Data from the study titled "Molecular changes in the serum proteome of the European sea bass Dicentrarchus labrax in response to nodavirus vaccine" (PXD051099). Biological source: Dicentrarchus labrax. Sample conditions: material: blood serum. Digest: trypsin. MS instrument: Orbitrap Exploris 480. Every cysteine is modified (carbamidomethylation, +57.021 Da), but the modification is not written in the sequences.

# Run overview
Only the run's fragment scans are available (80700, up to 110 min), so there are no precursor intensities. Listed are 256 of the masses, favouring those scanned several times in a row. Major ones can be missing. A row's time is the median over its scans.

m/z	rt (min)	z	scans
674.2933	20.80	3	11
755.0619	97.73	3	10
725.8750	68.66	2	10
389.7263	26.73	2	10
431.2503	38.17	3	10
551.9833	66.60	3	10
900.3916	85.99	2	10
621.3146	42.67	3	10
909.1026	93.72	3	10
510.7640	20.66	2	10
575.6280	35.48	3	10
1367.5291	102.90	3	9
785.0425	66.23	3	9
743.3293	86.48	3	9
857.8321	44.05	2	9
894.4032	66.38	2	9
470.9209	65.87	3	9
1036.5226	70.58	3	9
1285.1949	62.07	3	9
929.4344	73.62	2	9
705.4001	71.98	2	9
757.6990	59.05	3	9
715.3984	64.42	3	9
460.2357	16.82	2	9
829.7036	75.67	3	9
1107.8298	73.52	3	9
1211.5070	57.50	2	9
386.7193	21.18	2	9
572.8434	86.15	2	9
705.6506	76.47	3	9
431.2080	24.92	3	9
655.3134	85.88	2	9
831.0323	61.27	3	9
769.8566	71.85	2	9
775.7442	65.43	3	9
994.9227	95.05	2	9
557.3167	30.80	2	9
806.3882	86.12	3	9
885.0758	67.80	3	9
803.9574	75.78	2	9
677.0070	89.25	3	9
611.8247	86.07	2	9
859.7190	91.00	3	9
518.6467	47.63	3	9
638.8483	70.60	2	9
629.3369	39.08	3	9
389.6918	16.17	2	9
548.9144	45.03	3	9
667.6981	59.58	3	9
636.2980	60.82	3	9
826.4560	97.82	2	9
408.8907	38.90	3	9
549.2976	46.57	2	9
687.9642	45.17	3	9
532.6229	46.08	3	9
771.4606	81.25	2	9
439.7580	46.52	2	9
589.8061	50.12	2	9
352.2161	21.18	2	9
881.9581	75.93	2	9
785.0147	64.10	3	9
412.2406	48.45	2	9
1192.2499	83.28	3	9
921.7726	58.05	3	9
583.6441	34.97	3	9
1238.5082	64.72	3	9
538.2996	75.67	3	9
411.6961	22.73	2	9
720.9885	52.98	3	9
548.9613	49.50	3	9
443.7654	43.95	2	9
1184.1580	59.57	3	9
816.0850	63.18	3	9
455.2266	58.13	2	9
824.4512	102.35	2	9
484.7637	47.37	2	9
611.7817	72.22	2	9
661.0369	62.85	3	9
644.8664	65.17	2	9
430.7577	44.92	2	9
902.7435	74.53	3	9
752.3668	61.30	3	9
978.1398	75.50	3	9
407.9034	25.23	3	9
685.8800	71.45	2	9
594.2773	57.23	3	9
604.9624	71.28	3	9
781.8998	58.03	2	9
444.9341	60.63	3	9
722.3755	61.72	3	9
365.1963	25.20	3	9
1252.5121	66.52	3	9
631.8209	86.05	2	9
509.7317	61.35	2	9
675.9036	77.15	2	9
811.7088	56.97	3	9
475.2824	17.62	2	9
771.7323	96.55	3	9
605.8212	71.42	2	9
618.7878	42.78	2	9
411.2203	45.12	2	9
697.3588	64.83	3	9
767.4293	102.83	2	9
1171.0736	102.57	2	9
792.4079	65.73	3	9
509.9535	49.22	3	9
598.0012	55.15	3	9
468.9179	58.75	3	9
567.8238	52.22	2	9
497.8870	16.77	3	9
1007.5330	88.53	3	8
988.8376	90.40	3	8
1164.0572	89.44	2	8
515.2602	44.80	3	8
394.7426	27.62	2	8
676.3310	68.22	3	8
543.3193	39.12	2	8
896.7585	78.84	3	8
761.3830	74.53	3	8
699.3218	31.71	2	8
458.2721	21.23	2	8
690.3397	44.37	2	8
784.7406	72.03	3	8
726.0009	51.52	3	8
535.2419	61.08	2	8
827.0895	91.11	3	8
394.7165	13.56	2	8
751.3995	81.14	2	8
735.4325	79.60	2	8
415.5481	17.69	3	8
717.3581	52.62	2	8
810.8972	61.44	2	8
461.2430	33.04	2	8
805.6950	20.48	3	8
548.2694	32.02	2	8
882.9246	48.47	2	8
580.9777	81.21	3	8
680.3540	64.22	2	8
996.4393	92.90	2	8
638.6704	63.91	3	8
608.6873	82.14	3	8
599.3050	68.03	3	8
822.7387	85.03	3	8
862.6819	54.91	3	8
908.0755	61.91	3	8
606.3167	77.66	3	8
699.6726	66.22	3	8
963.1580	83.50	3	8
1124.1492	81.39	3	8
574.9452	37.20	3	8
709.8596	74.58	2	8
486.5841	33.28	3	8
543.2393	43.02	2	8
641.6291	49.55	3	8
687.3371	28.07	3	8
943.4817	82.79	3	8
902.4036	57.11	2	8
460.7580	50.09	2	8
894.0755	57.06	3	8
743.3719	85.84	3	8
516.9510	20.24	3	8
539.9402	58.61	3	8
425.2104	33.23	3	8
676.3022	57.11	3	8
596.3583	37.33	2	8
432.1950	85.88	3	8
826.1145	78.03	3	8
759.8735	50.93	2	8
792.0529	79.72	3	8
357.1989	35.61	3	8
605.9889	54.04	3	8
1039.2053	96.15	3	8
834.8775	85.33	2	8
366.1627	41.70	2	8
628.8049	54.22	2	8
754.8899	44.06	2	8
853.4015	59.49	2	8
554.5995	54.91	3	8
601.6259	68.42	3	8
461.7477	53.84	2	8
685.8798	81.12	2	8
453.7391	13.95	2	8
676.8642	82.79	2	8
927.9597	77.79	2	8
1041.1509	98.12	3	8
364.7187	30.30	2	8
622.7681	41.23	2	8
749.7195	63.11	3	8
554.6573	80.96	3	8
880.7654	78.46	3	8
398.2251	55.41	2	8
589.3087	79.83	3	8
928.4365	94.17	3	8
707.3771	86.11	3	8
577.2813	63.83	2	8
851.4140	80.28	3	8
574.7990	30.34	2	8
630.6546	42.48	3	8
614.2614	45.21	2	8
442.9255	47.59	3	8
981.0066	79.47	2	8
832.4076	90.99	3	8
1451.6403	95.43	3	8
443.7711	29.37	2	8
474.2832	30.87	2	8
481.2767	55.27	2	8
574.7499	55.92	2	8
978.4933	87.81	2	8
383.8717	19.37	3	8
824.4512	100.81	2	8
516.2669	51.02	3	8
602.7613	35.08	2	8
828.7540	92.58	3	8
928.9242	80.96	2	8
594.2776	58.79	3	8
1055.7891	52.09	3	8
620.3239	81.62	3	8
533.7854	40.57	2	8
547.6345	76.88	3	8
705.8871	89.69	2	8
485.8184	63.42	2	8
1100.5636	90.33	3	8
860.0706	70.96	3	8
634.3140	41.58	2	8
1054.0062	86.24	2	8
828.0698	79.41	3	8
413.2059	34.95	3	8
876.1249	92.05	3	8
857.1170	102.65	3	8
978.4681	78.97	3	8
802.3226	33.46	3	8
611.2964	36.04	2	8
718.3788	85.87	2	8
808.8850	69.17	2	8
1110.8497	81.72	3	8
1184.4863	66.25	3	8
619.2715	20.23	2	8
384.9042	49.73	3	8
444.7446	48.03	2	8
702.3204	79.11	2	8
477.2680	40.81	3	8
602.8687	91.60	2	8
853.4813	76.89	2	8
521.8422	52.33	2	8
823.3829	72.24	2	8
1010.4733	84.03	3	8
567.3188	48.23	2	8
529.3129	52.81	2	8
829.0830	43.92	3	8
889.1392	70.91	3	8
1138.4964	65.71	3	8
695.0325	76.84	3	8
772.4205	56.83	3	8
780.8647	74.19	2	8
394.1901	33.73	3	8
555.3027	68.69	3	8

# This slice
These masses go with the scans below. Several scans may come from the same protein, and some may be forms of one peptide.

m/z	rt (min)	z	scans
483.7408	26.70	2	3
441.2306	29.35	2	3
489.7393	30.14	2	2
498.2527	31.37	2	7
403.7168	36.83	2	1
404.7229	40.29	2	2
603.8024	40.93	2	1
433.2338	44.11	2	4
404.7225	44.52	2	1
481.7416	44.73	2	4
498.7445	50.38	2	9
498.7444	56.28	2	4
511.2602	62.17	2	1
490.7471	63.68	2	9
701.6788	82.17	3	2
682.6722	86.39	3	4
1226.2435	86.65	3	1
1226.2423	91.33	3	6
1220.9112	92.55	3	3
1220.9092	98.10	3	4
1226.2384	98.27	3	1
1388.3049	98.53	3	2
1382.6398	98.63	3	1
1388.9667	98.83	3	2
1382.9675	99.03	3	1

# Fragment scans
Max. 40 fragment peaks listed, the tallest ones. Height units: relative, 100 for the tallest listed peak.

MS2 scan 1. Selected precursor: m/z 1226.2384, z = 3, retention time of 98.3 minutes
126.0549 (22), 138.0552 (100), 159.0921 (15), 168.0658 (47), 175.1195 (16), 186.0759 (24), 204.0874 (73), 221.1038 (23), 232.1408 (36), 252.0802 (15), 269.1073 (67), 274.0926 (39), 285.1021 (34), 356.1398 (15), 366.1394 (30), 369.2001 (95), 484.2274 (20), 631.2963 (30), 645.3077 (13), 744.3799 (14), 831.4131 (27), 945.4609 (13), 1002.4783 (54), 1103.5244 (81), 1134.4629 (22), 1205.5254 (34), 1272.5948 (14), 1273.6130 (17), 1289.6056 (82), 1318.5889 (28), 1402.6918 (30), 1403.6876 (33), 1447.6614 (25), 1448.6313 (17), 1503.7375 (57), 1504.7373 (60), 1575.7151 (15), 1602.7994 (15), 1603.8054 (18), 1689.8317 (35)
Identified fragments:
175.1195 → y1 +R
232.1408 → y2 +G
369.2001 → y3 +H
484.2274 → y4 +D
631.2963 → y5 +F
744.3799 → y6 +I
831.4131 → y7 +S
945.4609 → y8 +N
1002.4783 → y9 +G
1103.5244 → y10 +T
1289.6056 → y11 +W
645.3077 → y11^2
1402.6918 → y12 +L
1503.7375 → y13 +T
1602.7994 → y14 +V
1689.8317 → y15 +S
269.1073 → b2 +MH
356.1398 → b3 +S
159.0921 → Imm-W
1403.6876 → y12 isotope
1504.7373 → y13 isotope
1603.8054 → y14 isotope
Proposed peptide: MHSSASNGM[+15.9949]TLALEQGDQLSVTLWTGNSIFDHGR
Confidence: 0.98

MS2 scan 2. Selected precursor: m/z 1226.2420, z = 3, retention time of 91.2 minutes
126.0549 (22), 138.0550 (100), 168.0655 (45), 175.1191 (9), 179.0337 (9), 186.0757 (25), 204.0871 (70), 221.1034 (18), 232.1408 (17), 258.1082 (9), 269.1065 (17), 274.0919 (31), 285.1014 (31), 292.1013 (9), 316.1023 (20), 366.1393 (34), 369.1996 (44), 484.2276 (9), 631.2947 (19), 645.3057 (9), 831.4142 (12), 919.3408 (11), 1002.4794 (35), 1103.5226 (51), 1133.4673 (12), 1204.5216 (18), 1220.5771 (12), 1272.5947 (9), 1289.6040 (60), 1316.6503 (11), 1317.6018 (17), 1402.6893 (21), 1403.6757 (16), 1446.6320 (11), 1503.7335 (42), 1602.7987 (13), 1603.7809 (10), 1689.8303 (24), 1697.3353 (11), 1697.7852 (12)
The same precursor as scan 1, but 7 min earlier. The peaks in common include scan 1's y9, y10, y11, y11^2, y12, y13, y14 and y15.
Identified fragments:
175.1191 → y1 +R
232.1408 → y2 +G
369.1996 → y3 +H
484.2276 → y4 +D
631.2947 → y5 +F
831.4142 → y7 +SI
1002.4794 → y9 +GN
1103.5226 → y10 +T
1289.6040 → y11 +W
645.3057 → y11^2
1402.6893 → y12 +L
1503.7335 → y13 +T
1602.7987 → y14 +V
1689.8303 → y15 +S
269.1065 → b2 +MH
919.3408 → b9
1133.4673 → b11 +TL
1204.5216 → b12 +A
1317.6018 → b13 +L
1446.6320 → b14 +E
1220.5771 → parent-17^3
258.1082 → int(EQ)
Proposed peptide: MHSSASNGM[+15.9949]TLALEQGDQLSVTLWTGNSIFDHGR
Confidence: 0.55
Lower-ranked matches: M[+15.9949]HSSASNGMTLALEQGDQLSVTLWTGNSIFDHGR, 0.35; MH[+15.9949]SSASNGMTLALEQGDQLSVTLWTGNSIFDHGR, 0.05

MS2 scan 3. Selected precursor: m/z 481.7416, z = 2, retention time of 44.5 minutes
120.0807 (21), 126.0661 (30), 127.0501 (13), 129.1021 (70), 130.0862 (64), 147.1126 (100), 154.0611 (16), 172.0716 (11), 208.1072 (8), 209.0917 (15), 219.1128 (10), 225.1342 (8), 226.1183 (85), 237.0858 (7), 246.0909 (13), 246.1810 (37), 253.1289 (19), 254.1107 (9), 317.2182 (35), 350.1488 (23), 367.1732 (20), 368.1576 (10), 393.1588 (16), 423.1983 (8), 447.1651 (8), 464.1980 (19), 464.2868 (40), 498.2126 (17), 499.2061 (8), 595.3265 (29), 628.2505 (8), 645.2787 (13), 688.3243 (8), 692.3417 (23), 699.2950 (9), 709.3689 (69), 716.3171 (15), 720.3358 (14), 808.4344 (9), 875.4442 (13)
Identified fragments:
147.1126 → y1 +K
246.1810 → y2 +V
317.2182 → y3 +A
464.2868 → y4 +F
595.3265 → y5 +M
709.3689 → y6 +N
808.4344 → y7 +V
254.1107 → b3 +N[-17.0265]GV
368.1576 → b4 +N
129.1021 → y1-18
130.0862 → y1-17
692.3417 → y6-17
237.0858 → b3-17
350.1488 → b4-18
628.2505 → b6-18
699.2950 → b7-18
127.0501 → a2
226.1183 → a3
219.1128 → int(FA)
246.0909 → int(NM)
393.1588 → int(NMF)
464.1980 → int(NMFA)
120.0807 → Imm-F
Proposed peptide: N[-17.0265]GVNMFAVK
Confidence: 0.65

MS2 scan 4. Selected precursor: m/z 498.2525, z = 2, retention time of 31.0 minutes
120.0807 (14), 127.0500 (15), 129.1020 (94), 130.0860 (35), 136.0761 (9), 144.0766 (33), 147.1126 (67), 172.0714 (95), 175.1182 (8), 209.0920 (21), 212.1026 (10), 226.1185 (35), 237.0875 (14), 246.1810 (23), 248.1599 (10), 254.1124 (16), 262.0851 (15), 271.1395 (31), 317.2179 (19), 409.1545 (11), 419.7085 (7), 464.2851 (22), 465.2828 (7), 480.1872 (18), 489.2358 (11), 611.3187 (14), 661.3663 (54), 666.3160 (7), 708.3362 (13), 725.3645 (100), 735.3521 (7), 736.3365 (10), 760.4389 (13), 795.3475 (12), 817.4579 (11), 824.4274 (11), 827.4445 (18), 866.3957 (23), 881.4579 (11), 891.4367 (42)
Identified fragments:
147.1126 → y1 +K
246.1810 → y2 +V
317.2179 → y3 +A
464.2851 → y4 +F
611.3187 → y5 +M[+15.9949]
725.3645 → y6 +N
824.4274 → y7 +V
881.4579 → y8 +G
172.0714 → b2 +NG
271.1395 → b3 +V
129.1020 → y1-18
130.0860 → y1-17
661.3663 → y6-64
708.3362 → y6-17
760.4389 → y7-64
817.4579 → y8-64
254.1124 → b3-17
144.0766 → a2
262.0851 → int(NM[+15.9949])
409.1545 → int(NM[+15.9949]F)
480.1872 → int(NM[+15.9949]FA)
120.0807 → Imm-F
Proposed peptide: NGVNM[+15.9949]FAVK
Confidence: 0.99

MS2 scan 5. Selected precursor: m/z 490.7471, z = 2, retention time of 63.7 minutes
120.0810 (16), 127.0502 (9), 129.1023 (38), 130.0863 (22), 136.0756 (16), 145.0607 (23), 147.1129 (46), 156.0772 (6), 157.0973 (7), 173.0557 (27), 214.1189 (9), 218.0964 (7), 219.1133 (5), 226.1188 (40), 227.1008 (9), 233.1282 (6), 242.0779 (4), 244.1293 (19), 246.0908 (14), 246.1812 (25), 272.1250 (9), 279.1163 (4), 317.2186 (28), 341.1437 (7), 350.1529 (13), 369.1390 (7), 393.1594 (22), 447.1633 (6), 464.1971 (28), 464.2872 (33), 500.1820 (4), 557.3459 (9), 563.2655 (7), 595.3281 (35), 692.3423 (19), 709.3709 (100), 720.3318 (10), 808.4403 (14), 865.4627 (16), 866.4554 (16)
Compared with scan 4, this peptide measures about 15.01 Da lighter. Recurring here: that scan's y1, y2, y3 and y4.
Identified fragments:
147.1129 → y1 +K
246.1812 → y2 +V
317.2186 → y3 +A
464.2872 → y4 +F
595.3281 → y5 +M
709.3709 → y6 +N
808.4403 → y7 +V
865.4627 → y8 +G
173.0557 → b2 +N[+0.9840]G
272.1250 → b3 +V
129.1023 → y1-18
130.0863 → y1-17
692.3423 → y6-17
369.1390 → b4-17
500.1820 → b5-17
145.0607 → a2
244.1293 → a3
157.0973 → int(GV)
214.1189 → int(VN)
218.0964 → int(NM-28)
219.1133 → int(FA)
246.0908 → int(NM)
279.1163 → int(MF)
350.1529 → int(MFA)
393.1594 → int(NMF)
464.1971 → int(NMFA)
120.0810 → Imm-F
Proposed peptide: N[+0.9840]GVNMFAVK
Confidence: 0.95

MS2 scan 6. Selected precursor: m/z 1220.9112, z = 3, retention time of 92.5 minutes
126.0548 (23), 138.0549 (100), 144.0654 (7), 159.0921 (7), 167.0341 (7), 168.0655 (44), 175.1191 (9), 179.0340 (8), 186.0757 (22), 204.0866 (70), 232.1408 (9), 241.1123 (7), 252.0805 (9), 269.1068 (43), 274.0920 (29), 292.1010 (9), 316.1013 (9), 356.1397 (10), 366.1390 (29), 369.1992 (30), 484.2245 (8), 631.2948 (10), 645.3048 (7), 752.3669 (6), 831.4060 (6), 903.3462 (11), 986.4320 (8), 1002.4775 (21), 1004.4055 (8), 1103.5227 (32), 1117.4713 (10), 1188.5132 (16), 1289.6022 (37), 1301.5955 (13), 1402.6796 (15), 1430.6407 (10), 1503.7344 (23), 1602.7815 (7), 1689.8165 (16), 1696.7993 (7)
Relative to scan 1, this peptide measures about 15.98 Da lighter. The peaks in common include scan 1's y7, y9, y10, y11, y11^2, y12, y13 and y15.
Identified fragments:
175.1191 → y1 +R
232.1408 → y2 +G
369.1992 → y3 +H
484.2245 → y4 +D
631.2948 → y5 +F
831.4060 → y7 +SI
1002.4775 → y9 +GN
1103.5227 → y10 +T
1289.6022 → y11 +W
645.3048 → y11^2
1402.6796 → y12 +L
1503.7344 → y13 +T
752.3669 → y13^2
1689.8165 → y15 +SV
1696.7993 → y32^2
269.1068 → b2 +MH
356.1397 → b3 +S
903.3462 → b9
1117.4713 → b11 +TL
1188.5132 → b12 +A
1301.5955 → b13 +L
1430.6407 → b14 +E
241.1123 → a2
159.0921 → Imm-W
Proposed peptide: MHSSASNGMTLALEQGDQLSVTLWTGNSIFDHGR
Confidence: 0.99

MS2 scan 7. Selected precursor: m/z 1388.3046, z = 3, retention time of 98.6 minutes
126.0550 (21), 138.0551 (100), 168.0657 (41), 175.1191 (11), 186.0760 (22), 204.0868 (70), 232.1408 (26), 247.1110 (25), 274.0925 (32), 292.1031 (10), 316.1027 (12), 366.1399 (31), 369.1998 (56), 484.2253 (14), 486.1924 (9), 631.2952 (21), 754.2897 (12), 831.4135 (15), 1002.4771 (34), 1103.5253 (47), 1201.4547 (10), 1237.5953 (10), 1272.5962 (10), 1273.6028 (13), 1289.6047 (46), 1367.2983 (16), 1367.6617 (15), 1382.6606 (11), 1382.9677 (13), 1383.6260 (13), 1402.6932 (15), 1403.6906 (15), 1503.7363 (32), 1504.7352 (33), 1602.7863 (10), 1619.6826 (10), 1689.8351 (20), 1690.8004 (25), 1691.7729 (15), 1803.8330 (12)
Identified fragments:
175.1191 → y1 +R
232.1408 → y2 +G
369.1998 → y3 +H
484.2253 → y4 +D
631.2952 → y5 +F
831.4135 → y7 +SI
1002.4771 → y9 +GN
1103.5253 → y10 +T
1289.6047 → y11 +W
1402.6932 → y12 +L
1503.7363 → y13 +T
1689.8351 → y15 +SV
486.1924 → b4
754.2897 → b6 +MH
1201.4547 → b11
1403.6906 → y12 isotope
1504.7352 → y13 isotope
Proposed peptide: DNQQMHSSASN[+0.9840]GM[+15.9949]TLALEQGDQLSVTLWTGNSIFDHGR
Confidence: 0.40
Lower-ranked matches: DNQQMHSSASNGM[+15.9949]TLALEQGDQLSVTLWTGNSIFDHGR as its M+1 isotope, 0.40

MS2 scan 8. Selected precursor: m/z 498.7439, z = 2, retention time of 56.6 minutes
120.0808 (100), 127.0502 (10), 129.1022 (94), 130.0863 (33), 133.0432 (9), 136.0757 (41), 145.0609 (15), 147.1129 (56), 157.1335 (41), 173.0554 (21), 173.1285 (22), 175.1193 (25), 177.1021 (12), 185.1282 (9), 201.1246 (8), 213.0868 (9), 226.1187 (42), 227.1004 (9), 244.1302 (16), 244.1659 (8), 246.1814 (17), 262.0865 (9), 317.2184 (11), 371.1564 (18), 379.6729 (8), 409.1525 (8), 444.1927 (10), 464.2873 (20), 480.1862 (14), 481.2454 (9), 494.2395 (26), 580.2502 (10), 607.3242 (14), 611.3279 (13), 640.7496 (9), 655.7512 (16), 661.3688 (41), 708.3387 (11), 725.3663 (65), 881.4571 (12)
Against scan 4, the neutral mass is about 0.98 Da heavier. The peaks in common include that scan's y1, y2, y3, y4, y5, y6 and y8. Moved by the same mass: that scan's b2 to 173.0554.
Identified fragments:
147.1129 → y1 +K
246.1814 → y2 +V
317.2184 → y3 +A
464.2873 → y4 +F
611.3279 → y5 +M[+15.9949]
725.3663 → y6 +N
881.4571 → y8 +GV
173.0554 → b2 +N[+0.9840]G
129.1022 → y1-18
130.0863 → y1-17
661.3688 → y6-64
708.3387 → y6-17
145.0609 → a2
244.1302 → a3
262.0865 → int(NM[+15.9949])
409.1525 → int(NM[+15.9949]F)
120.0808 → Imm-F
Proposed peptide: N[+0.9840]GVNM[+15.9949]FAVK
Confidence: 0.99

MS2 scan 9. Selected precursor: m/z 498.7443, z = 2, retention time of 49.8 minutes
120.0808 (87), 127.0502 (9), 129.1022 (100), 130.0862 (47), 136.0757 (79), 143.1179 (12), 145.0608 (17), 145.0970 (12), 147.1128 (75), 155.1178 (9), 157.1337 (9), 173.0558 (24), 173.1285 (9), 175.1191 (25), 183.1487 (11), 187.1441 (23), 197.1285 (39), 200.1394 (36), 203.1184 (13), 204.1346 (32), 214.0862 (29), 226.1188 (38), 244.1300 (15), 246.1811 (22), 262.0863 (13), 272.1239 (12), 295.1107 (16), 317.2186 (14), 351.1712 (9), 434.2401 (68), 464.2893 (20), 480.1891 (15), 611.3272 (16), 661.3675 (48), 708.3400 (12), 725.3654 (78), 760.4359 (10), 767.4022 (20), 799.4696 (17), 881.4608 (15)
The same precursor as scan 8, but 7 min earlier. The peaks in common include scan 8's b2, y1, y2, y3, y4, y5, y6 and y8.
Identified fragments:
147.1128 → y1 +K
246.1811 → y2 +V
317.2186 → y3 +A
464.2893 → y4 +F
611.3272 → y5 +M[+15.9949]
725.3654 → y6 +N
881.4608 → y8 +GV
173.0558 → b2 +N[+0.9840]G
272.1239 → b3 +V
129.1022 → y1-18
130.0862 → y1-17
661.3675 → y6-64
708.3400 → y6-17
760.4359 → y7-64
145.0608 → a2
244.1300 → a3
480.1891 → int(NM[+15.9949]FA)
120.0808 → Imm-F
Proposed peptide: N[+0.9840]GVNM[+15.9949]FAVK
Confidence: 0.99

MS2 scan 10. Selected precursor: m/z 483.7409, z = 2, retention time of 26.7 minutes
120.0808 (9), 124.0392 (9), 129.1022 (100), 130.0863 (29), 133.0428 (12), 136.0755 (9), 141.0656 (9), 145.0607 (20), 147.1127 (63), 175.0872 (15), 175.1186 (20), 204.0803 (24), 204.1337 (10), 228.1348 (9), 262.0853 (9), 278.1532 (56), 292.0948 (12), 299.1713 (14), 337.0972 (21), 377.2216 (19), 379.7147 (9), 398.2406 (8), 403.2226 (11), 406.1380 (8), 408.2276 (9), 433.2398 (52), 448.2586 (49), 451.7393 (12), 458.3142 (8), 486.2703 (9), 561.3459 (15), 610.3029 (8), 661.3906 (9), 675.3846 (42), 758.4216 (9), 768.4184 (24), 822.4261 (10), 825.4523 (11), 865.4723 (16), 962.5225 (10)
Identified fragments:
147.1127 → y1 +K
278.1532 → y2 +M
377.2216 → y3 +V
448.2586 → y4 +A
561.3459 → y5 +I
675.3846 → y6 +N
822.4261 → y7 +M[+15.9949]
145.0607 → b2 +SG
292.0948 → b3 +M[+15.9949]
406.1380 → b4 +N
129.1022 → y1-18
130.0863 → y1-17
758.4216 → y7-64
451.7393 → parent-64^2
228.1348 → int(NI)
262.0853 → int(M[+15.9949]N)
299.1713 → int(NIA)
398.2406 → int(NIAV)
Proposed peptide: SGM[+15.9949]NIAVMK
Confidence: 0.99

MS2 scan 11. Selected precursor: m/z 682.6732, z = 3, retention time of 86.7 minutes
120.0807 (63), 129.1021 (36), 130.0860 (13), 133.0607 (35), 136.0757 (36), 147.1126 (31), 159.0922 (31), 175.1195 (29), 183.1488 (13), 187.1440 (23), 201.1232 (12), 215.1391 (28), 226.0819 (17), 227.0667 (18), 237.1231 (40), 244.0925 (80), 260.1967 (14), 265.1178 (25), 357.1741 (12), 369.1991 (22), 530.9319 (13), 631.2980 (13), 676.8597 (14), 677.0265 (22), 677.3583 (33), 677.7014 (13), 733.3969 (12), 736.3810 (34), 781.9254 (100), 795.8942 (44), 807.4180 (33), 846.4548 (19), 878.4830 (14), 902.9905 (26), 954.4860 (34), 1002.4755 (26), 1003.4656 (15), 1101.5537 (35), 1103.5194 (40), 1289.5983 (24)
Compared with scan 6, the neutral mass is about 1614.71 Da lighter. Recurring here: scan 6's y1, y3, y5, y9, y10 and y11.
Identified fragments:
175.1195 → y1 +R
369.1991 → y3 +HG
631.2980 → y5 +FD
1002.4755 → y9
1103.5194 → y10 +T
1289.5983 → y11 +W
244.0925 → b2 +DQ
357.1741 → b3 +L
1101.5537 → b10
226.0819 → b2-18
227.0667 → b2-17
120.0807 → Imm-F
159.0922 → Imm-W
Proposed peptide: DQLSVTLWTGNSIFDHGR
Confidence: 0.98

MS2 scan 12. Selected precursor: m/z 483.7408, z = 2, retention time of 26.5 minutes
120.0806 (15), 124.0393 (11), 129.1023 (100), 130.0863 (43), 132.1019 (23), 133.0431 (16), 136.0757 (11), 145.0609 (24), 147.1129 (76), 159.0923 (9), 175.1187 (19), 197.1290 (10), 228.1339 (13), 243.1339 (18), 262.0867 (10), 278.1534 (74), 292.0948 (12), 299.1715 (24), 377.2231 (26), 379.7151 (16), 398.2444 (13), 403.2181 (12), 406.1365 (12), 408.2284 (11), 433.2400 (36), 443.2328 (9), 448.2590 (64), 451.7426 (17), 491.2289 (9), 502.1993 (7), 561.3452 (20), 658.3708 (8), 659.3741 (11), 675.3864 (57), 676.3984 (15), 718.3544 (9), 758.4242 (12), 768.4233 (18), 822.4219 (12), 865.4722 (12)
Same precursor as scan 10 and at about the same time. Shared peaks include scan 10's b4, y1, y2, y3, y4, y5, y6 and y7.
Identified fragments:
147.1129 → y1 +K
278.1534 → y2 +M
377.2231 → y3 +V
448.2590 → y4 +A
561.3452 → y5 +I
675.3864 → y6 +N
822.4219 → y7 +M[+15.9949]
145.0609 → b2 +SG
292.0948 → b3 +M[+15.9949]
406.1365 → b4 +N
129.1023 → y1-18
130.0863 → y1-17
758.4242 → y7-64
502.1993 → b5-17
451.7426 → parent-64^2
228.1339 → int(NI)
262.0867 → int(M[+15.9949]N)
299.1715 → int(NIA)
Proposed peptide: SGM[+15.9949]NIAVMK
Confidence: 0.99

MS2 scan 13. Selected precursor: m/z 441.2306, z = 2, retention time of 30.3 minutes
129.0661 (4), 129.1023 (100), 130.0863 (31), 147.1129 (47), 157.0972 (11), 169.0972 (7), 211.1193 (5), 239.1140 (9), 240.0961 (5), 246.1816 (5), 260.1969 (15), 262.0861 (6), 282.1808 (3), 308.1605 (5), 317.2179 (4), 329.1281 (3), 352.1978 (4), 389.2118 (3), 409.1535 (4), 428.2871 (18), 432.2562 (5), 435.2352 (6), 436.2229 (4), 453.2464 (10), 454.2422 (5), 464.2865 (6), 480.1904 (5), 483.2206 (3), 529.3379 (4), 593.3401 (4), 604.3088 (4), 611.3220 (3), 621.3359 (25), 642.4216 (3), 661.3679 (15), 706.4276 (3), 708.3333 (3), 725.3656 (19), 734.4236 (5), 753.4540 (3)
Relative to scan 4, the neutral mass is about 114.04 Da lighter. Shared peaks include that scan's y1, y2, y3, y4, y5 and y6. Shifted by that mass: that scan's b3 to 157.0972 (b2 here).
Identified fragments:
147.1129 → y1 +K
246.1816 → y2 +V
317.2179 → y3 +A
464.2865 → y4 +F
611.3220 → y5 +M[+15.9949]
725.3656 → y6 +N
157.0972 → b2 +GV
130.0863 → y1-17
661.3679 → y6-64
708.3333 → y6-17
129.1023 → a2
262.0861 → int(NM[+15.9949])
409.1535 → int(NM[+15.9949]F)
480.1904 → int(NM[+15.9949]FA)
Proposed peptide: GVNM[+15.9949]FAVK
Confidence: 0.99

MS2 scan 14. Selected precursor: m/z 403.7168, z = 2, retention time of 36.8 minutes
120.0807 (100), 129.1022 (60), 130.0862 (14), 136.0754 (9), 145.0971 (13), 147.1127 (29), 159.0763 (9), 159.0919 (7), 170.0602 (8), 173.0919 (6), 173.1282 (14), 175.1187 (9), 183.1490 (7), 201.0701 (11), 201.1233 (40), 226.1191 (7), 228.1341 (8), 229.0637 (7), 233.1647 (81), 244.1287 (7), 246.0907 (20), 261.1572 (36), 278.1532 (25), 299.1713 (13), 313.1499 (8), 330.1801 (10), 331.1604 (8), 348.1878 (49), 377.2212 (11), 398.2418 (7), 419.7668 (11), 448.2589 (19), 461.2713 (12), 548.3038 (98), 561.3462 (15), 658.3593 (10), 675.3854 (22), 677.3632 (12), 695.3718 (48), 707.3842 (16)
Compared with scan 12, this peptide measures about 160.05 Da lighter. The peaks in common include that scan's y1, y2, y3, y4, y5 and y6. Shifted by that mass: scan 12's b4 to 246.0907 (b2 here).
Identified fragments:
147.1127 → y1 +K
278.1532 → y2 +M
377.2212 → y3 +V
448.2589 → y4 +A
561.3462 → y5 +I
675.3854 → y6 +N
246.0907 → b2 +MN
129.1022 → y1-18
130.0862 → y1-17
658.3593 → y6-17
229.0637 → b2-17
Proposed peptide: MNIAVMK
Confidence: 0.99

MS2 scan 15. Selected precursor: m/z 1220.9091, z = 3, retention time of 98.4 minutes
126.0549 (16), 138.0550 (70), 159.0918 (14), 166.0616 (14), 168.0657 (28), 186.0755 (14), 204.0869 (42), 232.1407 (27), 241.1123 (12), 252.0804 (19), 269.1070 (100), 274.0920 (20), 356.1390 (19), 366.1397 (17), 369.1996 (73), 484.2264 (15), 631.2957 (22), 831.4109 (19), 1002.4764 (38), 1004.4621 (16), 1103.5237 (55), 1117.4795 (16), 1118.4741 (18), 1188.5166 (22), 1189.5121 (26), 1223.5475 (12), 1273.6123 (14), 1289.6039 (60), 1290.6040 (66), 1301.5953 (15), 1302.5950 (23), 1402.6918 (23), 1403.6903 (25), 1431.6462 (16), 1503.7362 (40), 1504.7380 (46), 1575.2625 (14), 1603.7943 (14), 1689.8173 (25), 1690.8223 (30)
Same precursor as scan 6, but 6 min later. Recurring here: scan 6's y4, y5, y7, y9, y10, y11, y12 and y13.
Identified fragments:
232.1407 → y2 +GR
369.1996 → y3 +H
484.2264 → y4 +D
631.2957 → y5 +F
831.4109 → y7 +SI
1002.4764 → y9 +GN
1103.5237 → y10 +T
1289.6039 → y11 +W
1402.6918 → y12 +L
1503.7362 → y13 +T
269.1070 → b2 +MH
356.1390 → b3 +S
1117.4795 → b11
1188.5166 → b12 +A
1301.5953 → b13 +L
241.1123 → a2
1273.6123 → a13
159.0918 → Imm-W
1118.4741 → b11 isotope
1189.5121 → b12 isotope
1290.6040 → y11 isotope
1302.5950 → b13 isotope
1403.6903 → y12 isotope
1504.7380 → y13 isotope
Proposed peptide: MHSSASNGMTLALEQGDQLSVTLWTGNSIFDHGR
Confidence: 0.90

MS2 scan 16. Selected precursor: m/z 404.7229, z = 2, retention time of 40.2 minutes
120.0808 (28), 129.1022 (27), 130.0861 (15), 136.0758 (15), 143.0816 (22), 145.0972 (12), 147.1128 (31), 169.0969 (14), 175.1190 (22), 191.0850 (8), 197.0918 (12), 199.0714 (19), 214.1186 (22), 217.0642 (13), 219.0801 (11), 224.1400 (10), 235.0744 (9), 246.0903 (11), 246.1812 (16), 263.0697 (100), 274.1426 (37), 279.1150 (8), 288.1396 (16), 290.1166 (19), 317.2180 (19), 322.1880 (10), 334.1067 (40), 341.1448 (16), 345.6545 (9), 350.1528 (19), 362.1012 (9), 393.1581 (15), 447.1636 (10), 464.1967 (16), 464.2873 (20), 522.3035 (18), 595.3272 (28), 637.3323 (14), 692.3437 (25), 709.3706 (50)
Relative to scan 13, this peptide measures about 73.02 Da lighter. Shared peaks include that scan's y1, y2, y3 and y4.
Identified fragments:
147.1128 → y1 +K
246.1812 → y2 +V
317.2180 → y3 +A
464.2873 → y4 +F
595.3272 → y5 +M
709.3706 → y6 +N
214.1186 → b2 +VN
129.1022 → y1-18
130.0861 → y1-17
692.3437 → y6-17
197.0918 → b2-17
350.1528 → int(MFA)
393.1581 → int(NMF)
464.1967 → int(NMFA)
120.0808 → Imm-F
Proposed peptide: VNMFAVK
Confidence: 0.99

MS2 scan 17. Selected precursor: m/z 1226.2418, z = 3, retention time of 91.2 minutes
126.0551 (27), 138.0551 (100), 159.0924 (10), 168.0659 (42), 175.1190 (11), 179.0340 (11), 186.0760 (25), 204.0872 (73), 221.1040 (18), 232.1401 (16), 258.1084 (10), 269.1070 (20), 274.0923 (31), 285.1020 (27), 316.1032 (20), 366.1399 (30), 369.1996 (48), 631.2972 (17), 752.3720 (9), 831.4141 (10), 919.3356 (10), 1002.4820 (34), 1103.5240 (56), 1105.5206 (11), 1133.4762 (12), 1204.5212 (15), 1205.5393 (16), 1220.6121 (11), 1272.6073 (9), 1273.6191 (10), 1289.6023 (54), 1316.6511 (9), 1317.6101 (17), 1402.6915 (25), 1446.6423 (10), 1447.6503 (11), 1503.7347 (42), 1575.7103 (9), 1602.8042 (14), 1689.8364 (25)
Same precursor as scan 1, but 7 min earlier. The peaks in common include that scan's y7, y9, y10, y11, y12, y13, y14 and y15.
Identified fragments:
175.1190 → y1 +R
232.1401 → y2 +G
369.1996 → y3 +H
631.2972 → y5 +FD
831.4141 → y7 +SI
1002.4820 → y9 +GN
1103.5240 → y10 +T
1289.6023 → y11 +W
1402.6915 → y12 +L
1503.7347 → y13 +T
752.3720 → y13^2
1602.8042 → y14 +V
1689.8364 → y15 +S
269.1070 → b2 +MH
919.3356 → b9
1133.4762 → b11 +TL
1204.5212 → b12 +A
1317.6101 → b13 +L
1446.6423 → b14 +E
258.1084 → int(EQ)
159.0924 → Imm-W
1447.6503 → b14 isotope
Proposed peptide: MHSSASNGM[+15.9949]TLALEQGDQLSVTLWTGNSIFDHGR
Confidence: 0.55
Lower-ranked matches: M[+15.9949]HSSASNGMTLALEQGDQLSVTLWTGNSIFDHGR, 0.35; MH[+15.9949]SSASNGMTLALEQGDQLSVTLWTGNSIFDHGR, 0.05

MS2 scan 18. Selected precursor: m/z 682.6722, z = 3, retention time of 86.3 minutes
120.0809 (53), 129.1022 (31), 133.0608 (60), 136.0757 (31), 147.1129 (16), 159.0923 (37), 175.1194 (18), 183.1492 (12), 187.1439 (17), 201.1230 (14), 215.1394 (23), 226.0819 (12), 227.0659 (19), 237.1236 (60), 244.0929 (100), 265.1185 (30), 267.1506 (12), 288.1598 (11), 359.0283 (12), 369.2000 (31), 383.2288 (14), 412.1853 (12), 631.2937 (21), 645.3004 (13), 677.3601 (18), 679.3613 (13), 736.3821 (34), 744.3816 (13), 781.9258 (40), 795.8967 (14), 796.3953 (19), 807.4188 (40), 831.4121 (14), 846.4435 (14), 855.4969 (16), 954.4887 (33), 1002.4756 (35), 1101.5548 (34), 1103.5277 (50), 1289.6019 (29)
Same precursor as scan 11 and at about the same time. The peaks in common include that scan's b2, b10, y1, y3, y5, y9, y10 and y11.
Identified fragments:
175.1194 → y1 +R
369.2000 → y3 +HG
631.2937 → y5 +FD
744.3816 → y6 +I
831.4121 → y7 +S
1002.4756 → y9 +GN
1103.5277 → y10 +T
1289.6019 → y11 +W
645.3004 → y11^2
244.0929 → b2 +DQ
1101.5548 → b10
226.0819 → b2-18
227.0659 → b2-17
187.1439 → int(TL-28)
201.1230 → int(LS)
215.1394 → int(TL)
120.0809 → Imm-F
159.0923 → Imm-W
Proposed peptide: DQLSVTLWTGNSIFDHGR
Confidence: 0.99

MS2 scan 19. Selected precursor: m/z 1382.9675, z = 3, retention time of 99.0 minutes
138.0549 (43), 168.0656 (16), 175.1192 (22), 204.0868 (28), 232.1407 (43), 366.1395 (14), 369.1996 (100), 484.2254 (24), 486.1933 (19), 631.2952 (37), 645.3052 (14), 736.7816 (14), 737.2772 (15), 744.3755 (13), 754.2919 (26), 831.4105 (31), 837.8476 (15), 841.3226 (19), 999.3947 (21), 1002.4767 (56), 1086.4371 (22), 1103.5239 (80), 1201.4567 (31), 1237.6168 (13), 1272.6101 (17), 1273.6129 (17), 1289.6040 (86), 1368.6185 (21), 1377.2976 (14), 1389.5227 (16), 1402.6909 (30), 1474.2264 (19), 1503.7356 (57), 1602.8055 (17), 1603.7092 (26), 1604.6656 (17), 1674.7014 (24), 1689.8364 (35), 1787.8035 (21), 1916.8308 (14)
Against scan 6, the neutral mass is about 486.17 Da heavier. The peaks in common include that scan's y7, y9, y10, y11, y11^2, y12, y13 and y15. Shifted by that mass: that scan's b9 to 1389.5227 (b13 here), b12 to 1674.7014 (b16 here).
Identified fragments:
175.1192 → y1 +R
232.1407 → y2 +G
369.1996 → y3 +H
484.2254 → y4 +D
631.2952 → y5 +F
744.3755 → y6 +I
831.4105 → y7 +S
1002.4767 → y9 +GN
1103.5239 → y10 +T
1289.6040 → y11 +W
645.3052 → y11^2
1402.6909 → y12 +L
1503.7356 → y13 +T
1602.8055 → y14 +V
1689.8364 → y15 +S
486.1933 → b4
754.2919 → b6 +MH
841.3226 → b7 +S
999.3947 → b9 +SA
1086.4371 → b10 +S
1201.4567 → b11 +N[+0.9840]
1389.5227 → b13 +GM
1674.7014 → b16 +TLA
837.8476 → b16^2
736.7816 → b14-18^2
1377.2976 → parent-17^3
737.2772 → b14-18^2 isotope
Proposed peptide: DNQQMHSSASN[+0.9840]GMTLALEQGDQLSVTLWTGNSIFDHGR
Confidence: 0.95

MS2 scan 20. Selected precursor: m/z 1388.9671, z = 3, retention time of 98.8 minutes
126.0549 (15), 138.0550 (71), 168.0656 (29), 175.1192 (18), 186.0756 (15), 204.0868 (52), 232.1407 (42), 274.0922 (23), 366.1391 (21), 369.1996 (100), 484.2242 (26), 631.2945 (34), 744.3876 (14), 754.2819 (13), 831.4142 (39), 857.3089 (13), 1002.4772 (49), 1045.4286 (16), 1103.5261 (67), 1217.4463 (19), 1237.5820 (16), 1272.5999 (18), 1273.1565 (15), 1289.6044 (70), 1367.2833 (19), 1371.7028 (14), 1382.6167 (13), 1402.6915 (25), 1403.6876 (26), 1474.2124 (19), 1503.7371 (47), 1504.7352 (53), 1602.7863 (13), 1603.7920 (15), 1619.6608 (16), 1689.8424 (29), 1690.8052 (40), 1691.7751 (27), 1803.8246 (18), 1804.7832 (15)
Identified fragments:
175.1192 → y1 +R
232.1407 → y2 +G
369.1996 → y3 +H
484.2242 → y4 +D
631.2945 → y5 +F
744.3876 → y6 +I
831.4142 → y7 +S
1002.4772 → y9 +GN
1103.5261 → y10 +T
1289.6044 → y11 +W
1402.6915 → y12 +L
1503.7371 → y13 +T
1602.7863 → y14 +V
1689.8424 → y15 +S
1217.4463 → b11
1619.6608 → b15
1382.6167 → parent-17^3
1403.6876 → y12 isotope
1504.7352 → y13 isotope
1603.7920 → y14 isotope
Proposed peptide: DNQQM[+15.9949]HSSASN[+0.9840]GMTLALEQGDQLSVTLWTGNSIFDHGR as its M+2 isotope
Confidence: 0.80

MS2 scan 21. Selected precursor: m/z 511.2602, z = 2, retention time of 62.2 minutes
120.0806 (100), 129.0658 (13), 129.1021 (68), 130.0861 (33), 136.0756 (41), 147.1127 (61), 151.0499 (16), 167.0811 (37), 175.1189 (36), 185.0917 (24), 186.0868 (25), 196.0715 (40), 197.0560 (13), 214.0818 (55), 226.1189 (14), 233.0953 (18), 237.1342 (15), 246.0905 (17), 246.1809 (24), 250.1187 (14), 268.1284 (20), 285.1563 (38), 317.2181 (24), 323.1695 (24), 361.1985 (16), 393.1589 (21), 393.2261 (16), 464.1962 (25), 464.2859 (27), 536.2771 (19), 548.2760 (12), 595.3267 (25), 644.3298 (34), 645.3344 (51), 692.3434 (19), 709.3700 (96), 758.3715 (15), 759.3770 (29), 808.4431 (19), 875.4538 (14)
Compared with scan 4, this peptide measures about 26.02 Da heavier. The peaks in common include scan 4's y1, y2, y3 and y4.
Identified fragments:
147.1127 → y1 +K
246.1809 → y2 +V
317.2181 → y3 +A
464.2859 → y4 +F
595.3267 → y5 +M
709.3700 → y6 +N
808.4431 → y7 +V
214.0818 → b2 +[+42.0106]-NG
129.1021 → y1-18
130.0861 → y1-17
692.3434 → y6-17
196.0715 → b2-18
197.0560 → b2-17
129.0658 → a1
186.0868 → a2
285.1563 → a3
246.0905 → int(NM)
393.1589 → int(NMF)
464.1962 → int(NMFA)
120.0806 → Imm-F
Proposed peptide: [+42.0106]-NGVNMFAVK
Confidence: 0.75

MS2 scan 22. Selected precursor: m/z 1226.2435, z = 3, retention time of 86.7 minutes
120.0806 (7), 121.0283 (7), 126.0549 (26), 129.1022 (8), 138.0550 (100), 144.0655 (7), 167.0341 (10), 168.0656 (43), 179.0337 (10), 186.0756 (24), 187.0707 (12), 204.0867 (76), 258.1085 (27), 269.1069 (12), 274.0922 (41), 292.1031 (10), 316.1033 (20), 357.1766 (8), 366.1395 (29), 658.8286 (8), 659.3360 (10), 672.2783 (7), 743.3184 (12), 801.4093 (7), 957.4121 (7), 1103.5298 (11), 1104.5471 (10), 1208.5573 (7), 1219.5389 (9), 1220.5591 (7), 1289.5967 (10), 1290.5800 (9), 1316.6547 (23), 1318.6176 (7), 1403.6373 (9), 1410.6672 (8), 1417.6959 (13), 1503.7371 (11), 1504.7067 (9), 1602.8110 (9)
The same precursor as scan 1, but 12 min earlier. The peaks in common include scan 1's b2, y10, y11, y13 and y14.
Identified fragments:
1103.5298 → y10
1289.5967 → y11 +W
1503.7371 → y13 +TL
1602.8110 → y14 +V
269.1069 → b2 +MH
1220.5591 → parent-17^3
120.0806 → Imm-F
Proposed peptide: MHSSASNGM[+15.9949]TLALEQGDQLSVTLWTGNSIFDHGR
Confidence: 0.55

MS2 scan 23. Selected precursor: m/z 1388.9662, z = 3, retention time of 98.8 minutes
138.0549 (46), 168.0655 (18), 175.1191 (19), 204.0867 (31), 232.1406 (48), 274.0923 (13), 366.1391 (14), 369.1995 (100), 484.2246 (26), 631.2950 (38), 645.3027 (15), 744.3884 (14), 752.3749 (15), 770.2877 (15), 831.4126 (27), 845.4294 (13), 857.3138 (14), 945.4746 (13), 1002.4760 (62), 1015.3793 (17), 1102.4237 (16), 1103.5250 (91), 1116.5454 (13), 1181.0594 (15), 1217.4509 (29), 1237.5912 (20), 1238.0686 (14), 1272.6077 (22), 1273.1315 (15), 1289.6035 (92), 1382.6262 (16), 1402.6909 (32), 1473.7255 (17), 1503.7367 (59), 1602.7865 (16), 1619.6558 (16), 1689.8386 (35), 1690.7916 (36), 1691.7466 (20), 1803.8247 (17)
Identified fragments:
175.1191 → y1 +R
232.1406 → y2 +G
369.1995 → y3 +H
484.2246 → y4 +D
631.2950 → y5 +F
831.4126 → y7 +SI
1002.4760 → y9 +GN
1103.5250 → y10 +T
1289.6035 → y11 +W
645.3027 → y11^2
1402.6909 → y12 +L
1503.7367 → y13 +T
752.3749 → y13^2
1602.7865 → y14 +V
1689.8386 → y15 +S
845.4294 → y15^2
1473.7255 → y27^2
770.2877 → b6
857.3138 → b7 +S
1015.3793 → b9 +SA
1102.4237 → b10 +S
1217.4509 → b11 +N[+0.9840]
1619.6558 → b15
1382.6262 → parent-17^3
Proposed peptide: DNQQM[+15.9949]HSSASN[+0.9840]GMTLALEQGDQLSVTLWTGNSIFDHGR as its M+2 isotope
Confidence: 0.90

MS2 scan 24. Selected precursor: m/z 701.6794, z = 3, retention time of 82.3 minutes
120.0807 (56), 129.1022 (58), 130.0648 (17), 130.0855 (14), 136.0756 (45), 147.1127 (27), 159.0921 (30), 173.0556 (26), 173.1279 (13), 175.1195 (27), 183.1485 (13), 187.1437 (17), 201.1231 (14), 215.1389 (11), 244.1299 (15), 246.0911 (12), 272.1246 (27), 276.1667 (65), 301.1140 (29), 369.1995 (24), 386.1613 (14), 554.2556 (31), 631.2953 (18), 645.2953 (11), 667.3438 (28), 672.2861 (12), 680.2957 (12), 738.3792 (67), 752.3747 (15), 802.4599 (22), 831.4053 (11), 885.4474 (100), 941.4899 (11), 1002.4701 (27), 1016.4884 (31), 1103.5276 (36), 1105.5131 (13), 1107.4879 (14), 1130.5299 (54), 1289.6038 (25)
Compared with scan 11, this peptide measures about 57.02 Da heavier. Shared peaks include that scan's y1, y3, y5, y9, y10 and y11. Moved by the same mass: that scan's b2 to 301.1140 (b3 here).
Identified fragments:
175.1195 → y1 +R
369.1995 → y3 +HG
631.2953 → y5 +FD
831.4053 → y7 +SI
1002.4701 → y9 +GN
1103.5276 → y10 +T
1289.6038 → y11 +W
645.2953 → y11^2
752.3747 → y13^2 +TL
173.0556 → b2 +GD
301.1140 → b3 +Q
120.0807 → Imm-F
159.0921 → Imm-W
Proposed peptide: GDQLSVTLWTGNSIFDHGR
Confidence: 0.99

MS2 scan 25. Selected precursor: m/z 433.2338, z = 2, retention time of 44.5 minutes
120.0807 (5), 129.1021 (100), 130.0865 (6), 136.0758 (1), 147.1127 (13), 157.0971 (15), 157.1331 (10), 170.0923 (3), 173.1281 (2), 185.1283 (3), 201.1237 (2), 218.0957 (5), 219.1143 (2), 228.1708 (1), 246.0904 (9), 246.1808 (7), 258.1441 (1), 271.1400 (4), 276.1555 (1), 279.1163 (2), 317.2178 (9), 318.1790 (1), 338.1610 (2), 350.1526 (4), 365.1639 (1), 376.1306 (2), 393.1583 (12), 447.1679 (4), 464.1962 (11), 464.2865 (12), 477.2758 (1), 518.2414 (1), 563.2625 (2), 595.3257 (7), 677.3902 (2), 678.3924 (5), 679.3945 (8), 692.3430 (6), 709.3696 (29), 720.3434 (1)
Against scan 13, the neutral mass is about 15.99 Da lighter. Recurring here: scan 13's b2, y1, y2, y3 and y4. Moved by the same mass: that scan's y5 to 595.3257, y6 to 709.3696.
Identified fragments:
147.1127 → y1 +K
246.1808 → y2 +V
317.2178 → y3 +A
464.2865 → y4 +F
595.3257 → y5 +M
709.3696 → y6 +N
157.0971 → b2 +GV
271.1400 → b3 +N
130.0865 → y1-17
228.1708 → y2-18
692.3430 → y6-17
129.1021 → a2
218.0957 → int(NM-28)
219.1143 → int(FA)
246.0904 → int(NM)
279.1163 → int(MF)
318.1790 → int(FAV)
350.1526 → int(MFA)
393.1583 → int(NMF)
464.1962 → int(NMFA)
120.0807 → Imm-F
Proposed peptide: GVNMFAVK
Confidence: 0.99

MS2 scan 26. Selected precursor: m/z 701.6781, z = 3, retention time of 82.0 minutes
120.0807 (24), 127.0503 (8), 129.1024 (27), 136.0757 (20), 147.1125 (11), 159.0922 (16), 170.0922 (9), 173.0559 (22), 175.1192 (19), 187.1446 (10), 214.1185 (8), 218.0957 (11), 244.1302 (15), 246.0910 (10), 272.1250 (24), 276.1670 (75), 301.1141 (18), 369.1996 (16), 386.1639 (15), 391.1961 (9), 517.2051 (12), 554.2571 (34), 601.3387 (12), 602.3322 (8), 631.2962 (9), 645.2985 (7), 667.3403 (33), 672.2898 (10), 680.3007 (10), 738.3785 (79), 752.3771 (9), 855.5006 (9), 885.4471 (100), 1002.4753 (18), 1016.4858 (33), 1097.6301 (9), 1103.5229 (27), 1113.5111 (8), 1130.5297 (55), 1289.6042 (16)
Same precursor as scan 24 and at about the same time. Recurring here: that scan's b3, y1, y3, y5, y9, y10, y11 and y13^2.
Identified fragments:
175.1192 → y1 +R
369.1996 → y3 +HG
631.2962 → y5 +FD
1002.4753 → y9
1103.5229 → y10 +T
1289.6042 → y11 +W
752.3771 → y13^2 +TL
173.0559 → b2 +GD
301.1141 → b3 +Q
120.0807 → Imm-F
159.0922 → Imm-W
Proposed peptide: GDQLSVTLWTGNSIFDHGR
Confidence: 0.99

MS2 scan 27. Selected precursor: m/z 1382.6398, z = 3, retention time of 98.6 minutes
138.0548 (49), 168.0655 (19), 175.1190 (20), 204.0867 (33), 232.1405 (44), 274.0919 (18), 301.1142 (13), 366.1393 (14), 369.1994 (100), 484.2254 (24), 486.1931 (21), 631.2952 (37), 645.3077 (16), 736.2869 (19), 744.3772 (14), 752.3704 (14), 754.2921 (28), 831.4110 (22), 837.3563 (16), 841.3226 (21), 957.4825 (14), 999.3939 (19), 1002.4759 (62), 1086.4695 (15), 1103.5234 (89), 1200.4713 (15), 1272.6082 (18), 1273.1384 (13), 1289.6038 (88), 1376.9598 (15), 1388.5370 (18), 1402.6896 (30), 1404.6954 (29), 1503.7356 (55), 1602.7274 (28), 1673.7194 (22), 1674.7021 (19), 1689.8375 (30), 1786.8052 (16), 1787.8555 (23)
Relative to scan 19, the neutral mass is about 0.98 Da lighter. Recurring here: scan 19's y7, y9, y10, y11, y11^2, y12, y13 and y15. Shifted by that mass, divided by the ion's charge: scan 19's b11 to 1200.4713, b13 to 1388.5370, b16^2 to 837.3563.
Identified fragments:
175.1190 → y1 +R
232.1405 → y2 +G
369.1994 → y3 +H
484.2254 → y4 +D
631.2952 → y5 +F
744.3772 → y6 +I
831.4110 → y7 +S
1002.4759 → y9 +GN
1103.5234 → y10 +T
1289.6038 → y11 +W
645.3077 → y11^2
1402.6896 → y12 +L
1503.7356 → y13 +T
752.3704 → y13^2
1689.8375 → y15 +SV
486.1931 → b4
754.2921 → b6 +MH
841.3226 → b7 +S
999.3939 → b9 +SA
1200.4713 → b11 +SN
1388.5370 → b13 +GM
837.3563 → b16^2 +TLA
957.4825 → y17-17^2
736.2869 → b6-18
1376.9598 → parent-17^3
301.1142 → int(QGD)
Proposed peptide: DNQQMHSSASNGMTLALEQGDQLSVTLWTGNSIFDHGR
Confidence: 0.99

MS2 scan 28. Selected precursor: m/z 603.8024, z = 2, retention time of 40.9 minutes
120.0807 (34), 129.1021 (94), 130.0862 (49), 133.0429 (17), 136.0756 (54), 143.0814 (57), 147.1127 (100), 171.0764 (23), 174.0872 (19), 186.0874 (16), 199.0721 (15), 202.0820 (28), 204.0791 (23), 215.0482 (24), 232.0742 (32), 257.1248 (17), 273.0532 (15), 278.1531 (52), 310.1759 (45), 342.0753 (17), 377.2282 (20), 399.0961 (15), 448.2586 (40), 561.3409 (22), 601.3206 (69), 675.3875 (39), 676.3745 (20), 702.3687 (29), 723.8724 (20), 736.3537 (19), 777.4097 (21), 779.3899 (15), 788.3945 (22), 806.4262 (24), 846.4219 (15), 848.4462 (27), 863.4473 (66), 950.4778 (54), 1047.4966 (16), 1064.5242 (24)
Compared with scan 14, this peptide measures about 400.17 Da heavier. Shared peaks include that scan's y1, y2, y4, y5 and y6.
Identified fragments:
147.1127 → y1 +K
278.1531 → y2 +M
448.2586 → y4 +AV
561.3409 → y5 +I
675.3875 → y6 +N
806.4262 → y7 +M
863.4473 → y8 +G
950.4778 → y9 +S
1064.5242 → y10 +N
143.0814 → b2 +AA
257.1248 → b3 +N
129.1021 → y1-18
130.0862 → y1-17
846.4219 → y8-17
1047.4966 → y10-17
174.0872 → int(NS-28)
186.0874 → int(AN)
202.0820 → int(NS)
Proposed peptide: AANSGMNIAVMK
Confidence: 0.99

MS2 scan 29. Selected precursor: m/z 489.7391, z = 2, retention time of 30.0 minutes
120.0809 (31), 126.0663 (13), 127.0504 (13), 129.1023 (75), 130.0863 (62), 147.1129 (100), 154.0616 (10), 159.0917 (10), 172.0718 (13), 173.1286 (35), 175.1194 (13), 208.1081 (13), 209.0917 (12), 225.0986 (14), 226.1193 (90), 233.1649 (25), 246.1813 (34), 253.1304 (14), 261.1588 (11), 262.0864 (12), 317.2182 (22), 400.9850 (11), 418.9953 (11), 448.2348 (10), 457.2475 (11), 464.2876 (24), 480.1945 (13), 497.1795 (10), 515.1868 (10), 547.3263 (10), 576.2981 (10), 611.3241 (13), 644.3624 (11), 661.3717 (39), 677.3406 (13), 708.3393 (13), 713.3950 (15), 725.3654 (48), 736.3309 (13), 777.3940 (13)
Compared with scan 4, the neutral mass is about 17.03 Da lighter. Shared peaks include scan 4's b2, y1, y2, y3, y4 and y5. Shifted by that mass: that scan's y6 to 708.3393.
Identified fragments:
147.1129 → y1 +K
246.1813 → y2 +V
317.2182 → y3 +A
464.2876 → y4 +F
611.3241 → y5 +M[+15.9949]
708.3393 → y6 +N[-17.0265]
172.0718 → b2 +NG
515.1868 → b5 +VN[-17.0265]M[+15.9949]
129.1023 → y1-18
130.0863 → y1-17
547.3263 → y5-64
154.0616 → b2-18
253.1304 → b3-18
497.1795 → b5-18
120.0809 → Imm-F
Proposed peptide: NGVN[-17.0265]M[+15.9949]FAVK
Confidence: 0.60

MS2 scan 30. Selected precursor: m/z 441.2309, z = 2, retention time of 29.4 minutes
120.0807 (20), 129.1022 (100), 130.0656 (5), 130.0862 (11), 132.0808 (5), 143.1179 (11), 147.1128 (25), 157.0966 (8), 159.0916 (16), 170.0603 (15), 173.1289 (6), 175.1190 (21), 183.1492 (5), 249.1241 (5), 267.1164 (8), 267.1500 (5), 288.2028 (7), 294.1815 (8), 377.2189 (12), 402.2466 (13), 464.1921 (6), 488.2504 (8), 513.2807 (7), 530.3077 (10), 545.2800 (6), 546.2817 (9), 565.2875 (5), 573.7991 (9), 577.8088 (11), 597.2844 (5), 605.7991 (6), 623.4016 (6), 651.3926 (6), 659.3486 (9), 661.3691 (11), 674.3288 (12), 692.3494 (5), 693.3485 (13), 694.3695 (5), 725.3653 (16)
Identified fragments: nothing assigned
Proposed peptide: none found

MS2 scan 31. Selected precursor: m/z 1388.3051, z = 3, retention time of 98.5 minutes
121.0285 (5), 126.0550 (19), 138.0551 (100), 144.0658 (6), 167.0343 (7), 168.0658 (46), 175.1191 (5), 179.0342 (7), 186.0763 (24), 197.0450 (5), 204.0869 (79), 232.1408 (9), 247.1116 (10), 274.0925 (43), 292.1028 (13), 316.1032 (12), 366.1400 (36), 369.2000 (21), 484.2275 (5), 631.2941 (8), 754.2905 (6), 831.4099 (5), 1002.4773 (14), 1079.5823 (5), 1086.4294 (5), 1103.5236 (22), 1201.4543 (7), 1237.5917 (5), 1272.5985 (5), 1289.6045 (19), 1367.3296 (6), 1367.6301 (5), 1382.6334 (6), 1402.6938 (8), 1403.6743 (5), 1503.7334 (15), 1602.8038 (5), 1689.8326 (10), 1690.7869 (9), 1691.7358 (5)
Identified fragments:
175.1191 → y1 +R
232.1408 → y2 +G
369.2000 → y3 +H
484.2275 → y4 +D
631.2941 → y5 +F
831.4099 → y7 +SI
1002.4773 → y9 +GN
1103.5236 → y10 +T
1289.6045 → y11 +W
1402.6938 → y12 +L
1503.7334 → y13 +T
1602.8038 → y14 +V
1689.8326 → y15 +S
754.2905 → b6
1086.4294 → b10
Proposed peptide: DNQQMHSSASNGM[+15.9949]TLALEQGDQLSVTLWTGNSIFDHGR as its M+1 isotope
Confidence: 0.60
Lower-ranked matches: DNQQMHSSASN[+0.9840]GM[+15.9949]TLALEQGDQLSVTLWTGNSIFDHGR, 0.25

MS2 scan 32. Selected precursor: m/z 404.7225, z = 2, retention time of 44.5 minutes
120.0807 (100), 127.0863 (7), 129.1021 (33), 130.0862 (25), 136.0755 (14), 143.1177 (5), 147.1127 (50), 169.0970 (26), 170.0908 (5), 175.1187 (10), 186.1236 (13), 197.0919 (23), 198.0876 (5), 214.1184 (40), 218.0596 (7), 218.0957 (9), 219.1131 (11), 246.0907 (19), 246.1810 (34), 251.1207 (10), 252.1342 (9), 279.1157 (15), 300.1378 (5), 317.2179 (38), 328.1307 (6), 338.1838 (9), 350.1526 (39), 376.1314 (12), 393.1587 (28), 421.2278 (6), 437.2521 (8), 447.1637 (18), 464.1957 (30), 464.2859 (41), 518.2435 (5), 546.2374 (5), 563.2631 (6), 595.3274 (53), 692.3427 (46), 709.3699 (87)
The same precursor as scan 16, but 4 min later. Recurring here: scan 16's b2, y1, y2, y3, y4, y5 and y6.
Identified fragments:
147.1127 → y1 +K
246.1810 → y2 +V
317.2179 → y3 +A
464.2859 → y4 +F
595.3274 → y5 +M
709.3699 → y6 +N
214.1184 → b2 +VN
563.2631 → b5 +MFA
129.1021 → y1-18
130.0862 → y1-17
692.3427 → y6-17
197.0919 → b2-17
328.1307 → b3-17
546.2374 → b5-17
186.1236 → a2
218.0957 → int(NM-28)
219.1131 → int(FA)
246.0907 → int(NM)
251.1207 → int(MF-28)
279.1157 → int(MF)
350.1526 → int(MFA)
393.1587 → int(NMF)
464.1957 → int(NMFA)
120.0807 → Imm-F
Proposed peptide: VNMFAVK
Confidence: 0.99

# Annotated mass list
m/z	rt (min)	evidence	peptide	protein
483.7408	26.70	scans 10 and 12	SGM[+15.9949]NIAVMK	C1q domain-containing protein (A0A8C4E9R9)
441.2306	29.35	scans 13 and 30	GVNM[+15.9949]FAVK	C1q domain-containing protein (A0A8C4E9R9)
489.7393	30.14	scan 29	NGVN[-17.0265]M[+15.9949]FAVK (uncertain)	C1q domain-containing protein (A0A8C4E9R9), if the peptide is right
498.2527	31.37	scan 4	NGVNM[+15.9949]FAVK	C1q domain-containing protein (A0A8C4E9R9)
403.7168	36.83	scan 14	MNIAVMK	C1q domain-containing protein (A0A8C4E9R9)
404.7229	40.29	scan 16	VNMFAVK	C1q domain-containing protein (A0A8C4E9R9)
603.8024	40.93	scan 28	AANSGMNIAVMK	C1q domain-containing protein (A0A8C4E9R9)
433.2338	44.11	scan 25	GVNMFAVK	C1q domain-containing protein (A0A8C4E9R9)
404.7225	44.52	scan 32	VNMFAVK	C1q domain-containing protein (A0A8C4E9R9)
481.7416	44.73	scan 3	N[-17.0265]GVNMFAVK (uncertain)	C1q domain-containing protein (A0A8C4E9R9), if the peptide is right
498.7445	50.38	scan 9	N[+0.9840]GVNM[+15.9949]FAVK	C1q domain-containing protein (A0A8C4E9R9)
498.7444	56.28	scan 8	N[+0.9840]GVNM[+15.9949]FAVK	C1q domain-containing protein (A0A8C4E9R9)
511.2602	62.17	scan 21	[+42.0106]-NGVNMFAVK (uncertain)	C1q domain-containing protein (A0A8C4E9R9), if the peptide is right
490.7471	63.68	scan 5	N[+0.9840]GVNMFAVK	C1q domain-containing protein (A0A8C4E9R9)
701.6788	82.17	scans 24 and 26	GDQLSVTLWTGNSIFDHGR	C1q domain-containing protein (A0A8C4E9R9)
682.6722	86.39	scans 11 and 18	DQLSVTLWTGNSIFDHGR	C1q domain-containing protein (A0A8C4E9R9)
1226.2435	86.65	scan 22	MHSSASNGM[+15.9949]TLALEQGDQLSVTLWTGNSIFDHGR (uncertain)	C1q domain-containing protein (A0A8C4E9R9), if the peptide is right
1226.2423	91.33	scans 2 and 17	MHSSASNGM[+15.9949]TLALEQGDQLSVTLWTGNSIFDHGR (site uncertain)	C1q domain-containing protein (A0A8C4E9R9)
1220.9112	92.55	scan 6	MHSSASNGMTLALEQGDQLSVTLWTGNSIFDHGR	C1q domain-containing protein (A0A8C4E9R9)
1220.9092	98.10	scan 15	MHSSASNGMTLALEQGDQLSVTLWTGNSIFDHGR	C1q domain-containing protein (A0A8C4E9R9)
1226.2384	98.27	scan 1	MHSSASNGM[+15.9949]TLALEQGDQLSVTLWTGNSIFDHGR	C1q domain-containing protein (A0A8C4E9R9)
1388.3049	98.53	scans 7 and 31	DNQQMHSSASNGM[+15.9949]TLALEQGDQLSVTLWTGNSIFDHGR as its M+1 isotope (uncertain)	C1q domain-containing protein (A0A8C4E9R9)
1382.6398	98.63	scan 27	DNQQMHSSASNGMTLALEQGDQLSVTLWTGNSIFDHGR	C1q domain-containing protein (A0A8C4E9R9)
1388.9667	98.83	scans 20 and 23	DNQQM[+15.9949]HSSASN[+0.9840]GMTLALEQGDQLSVTLWTGNSIFDHGR as its M+2 isotope	C1q domain-containing protein (A0A8C4E9R9)
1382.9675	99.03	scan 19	DNQQMHSSASN[+0.9840]GMTLALEQGDQLSVTLWTGNSIFDHGR	C1q domain-containing protein (A0A8C4E9R9)

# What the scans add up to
- Scans 1, 2, 4, 5, 6, 7, 8, 9, 10, 11, 12, 13, 14, 15, 16, 17, 18, 19, 23, 24, 25, 26, 27, 28, 31 and 32: 10 peptides of C1q domain-containing protein (LOC127368403, A0A8C4E9R9). These scans cover residues 112-170 of its 182 residues. Scans 3, 20, 21, 22 and 29 may belong here too.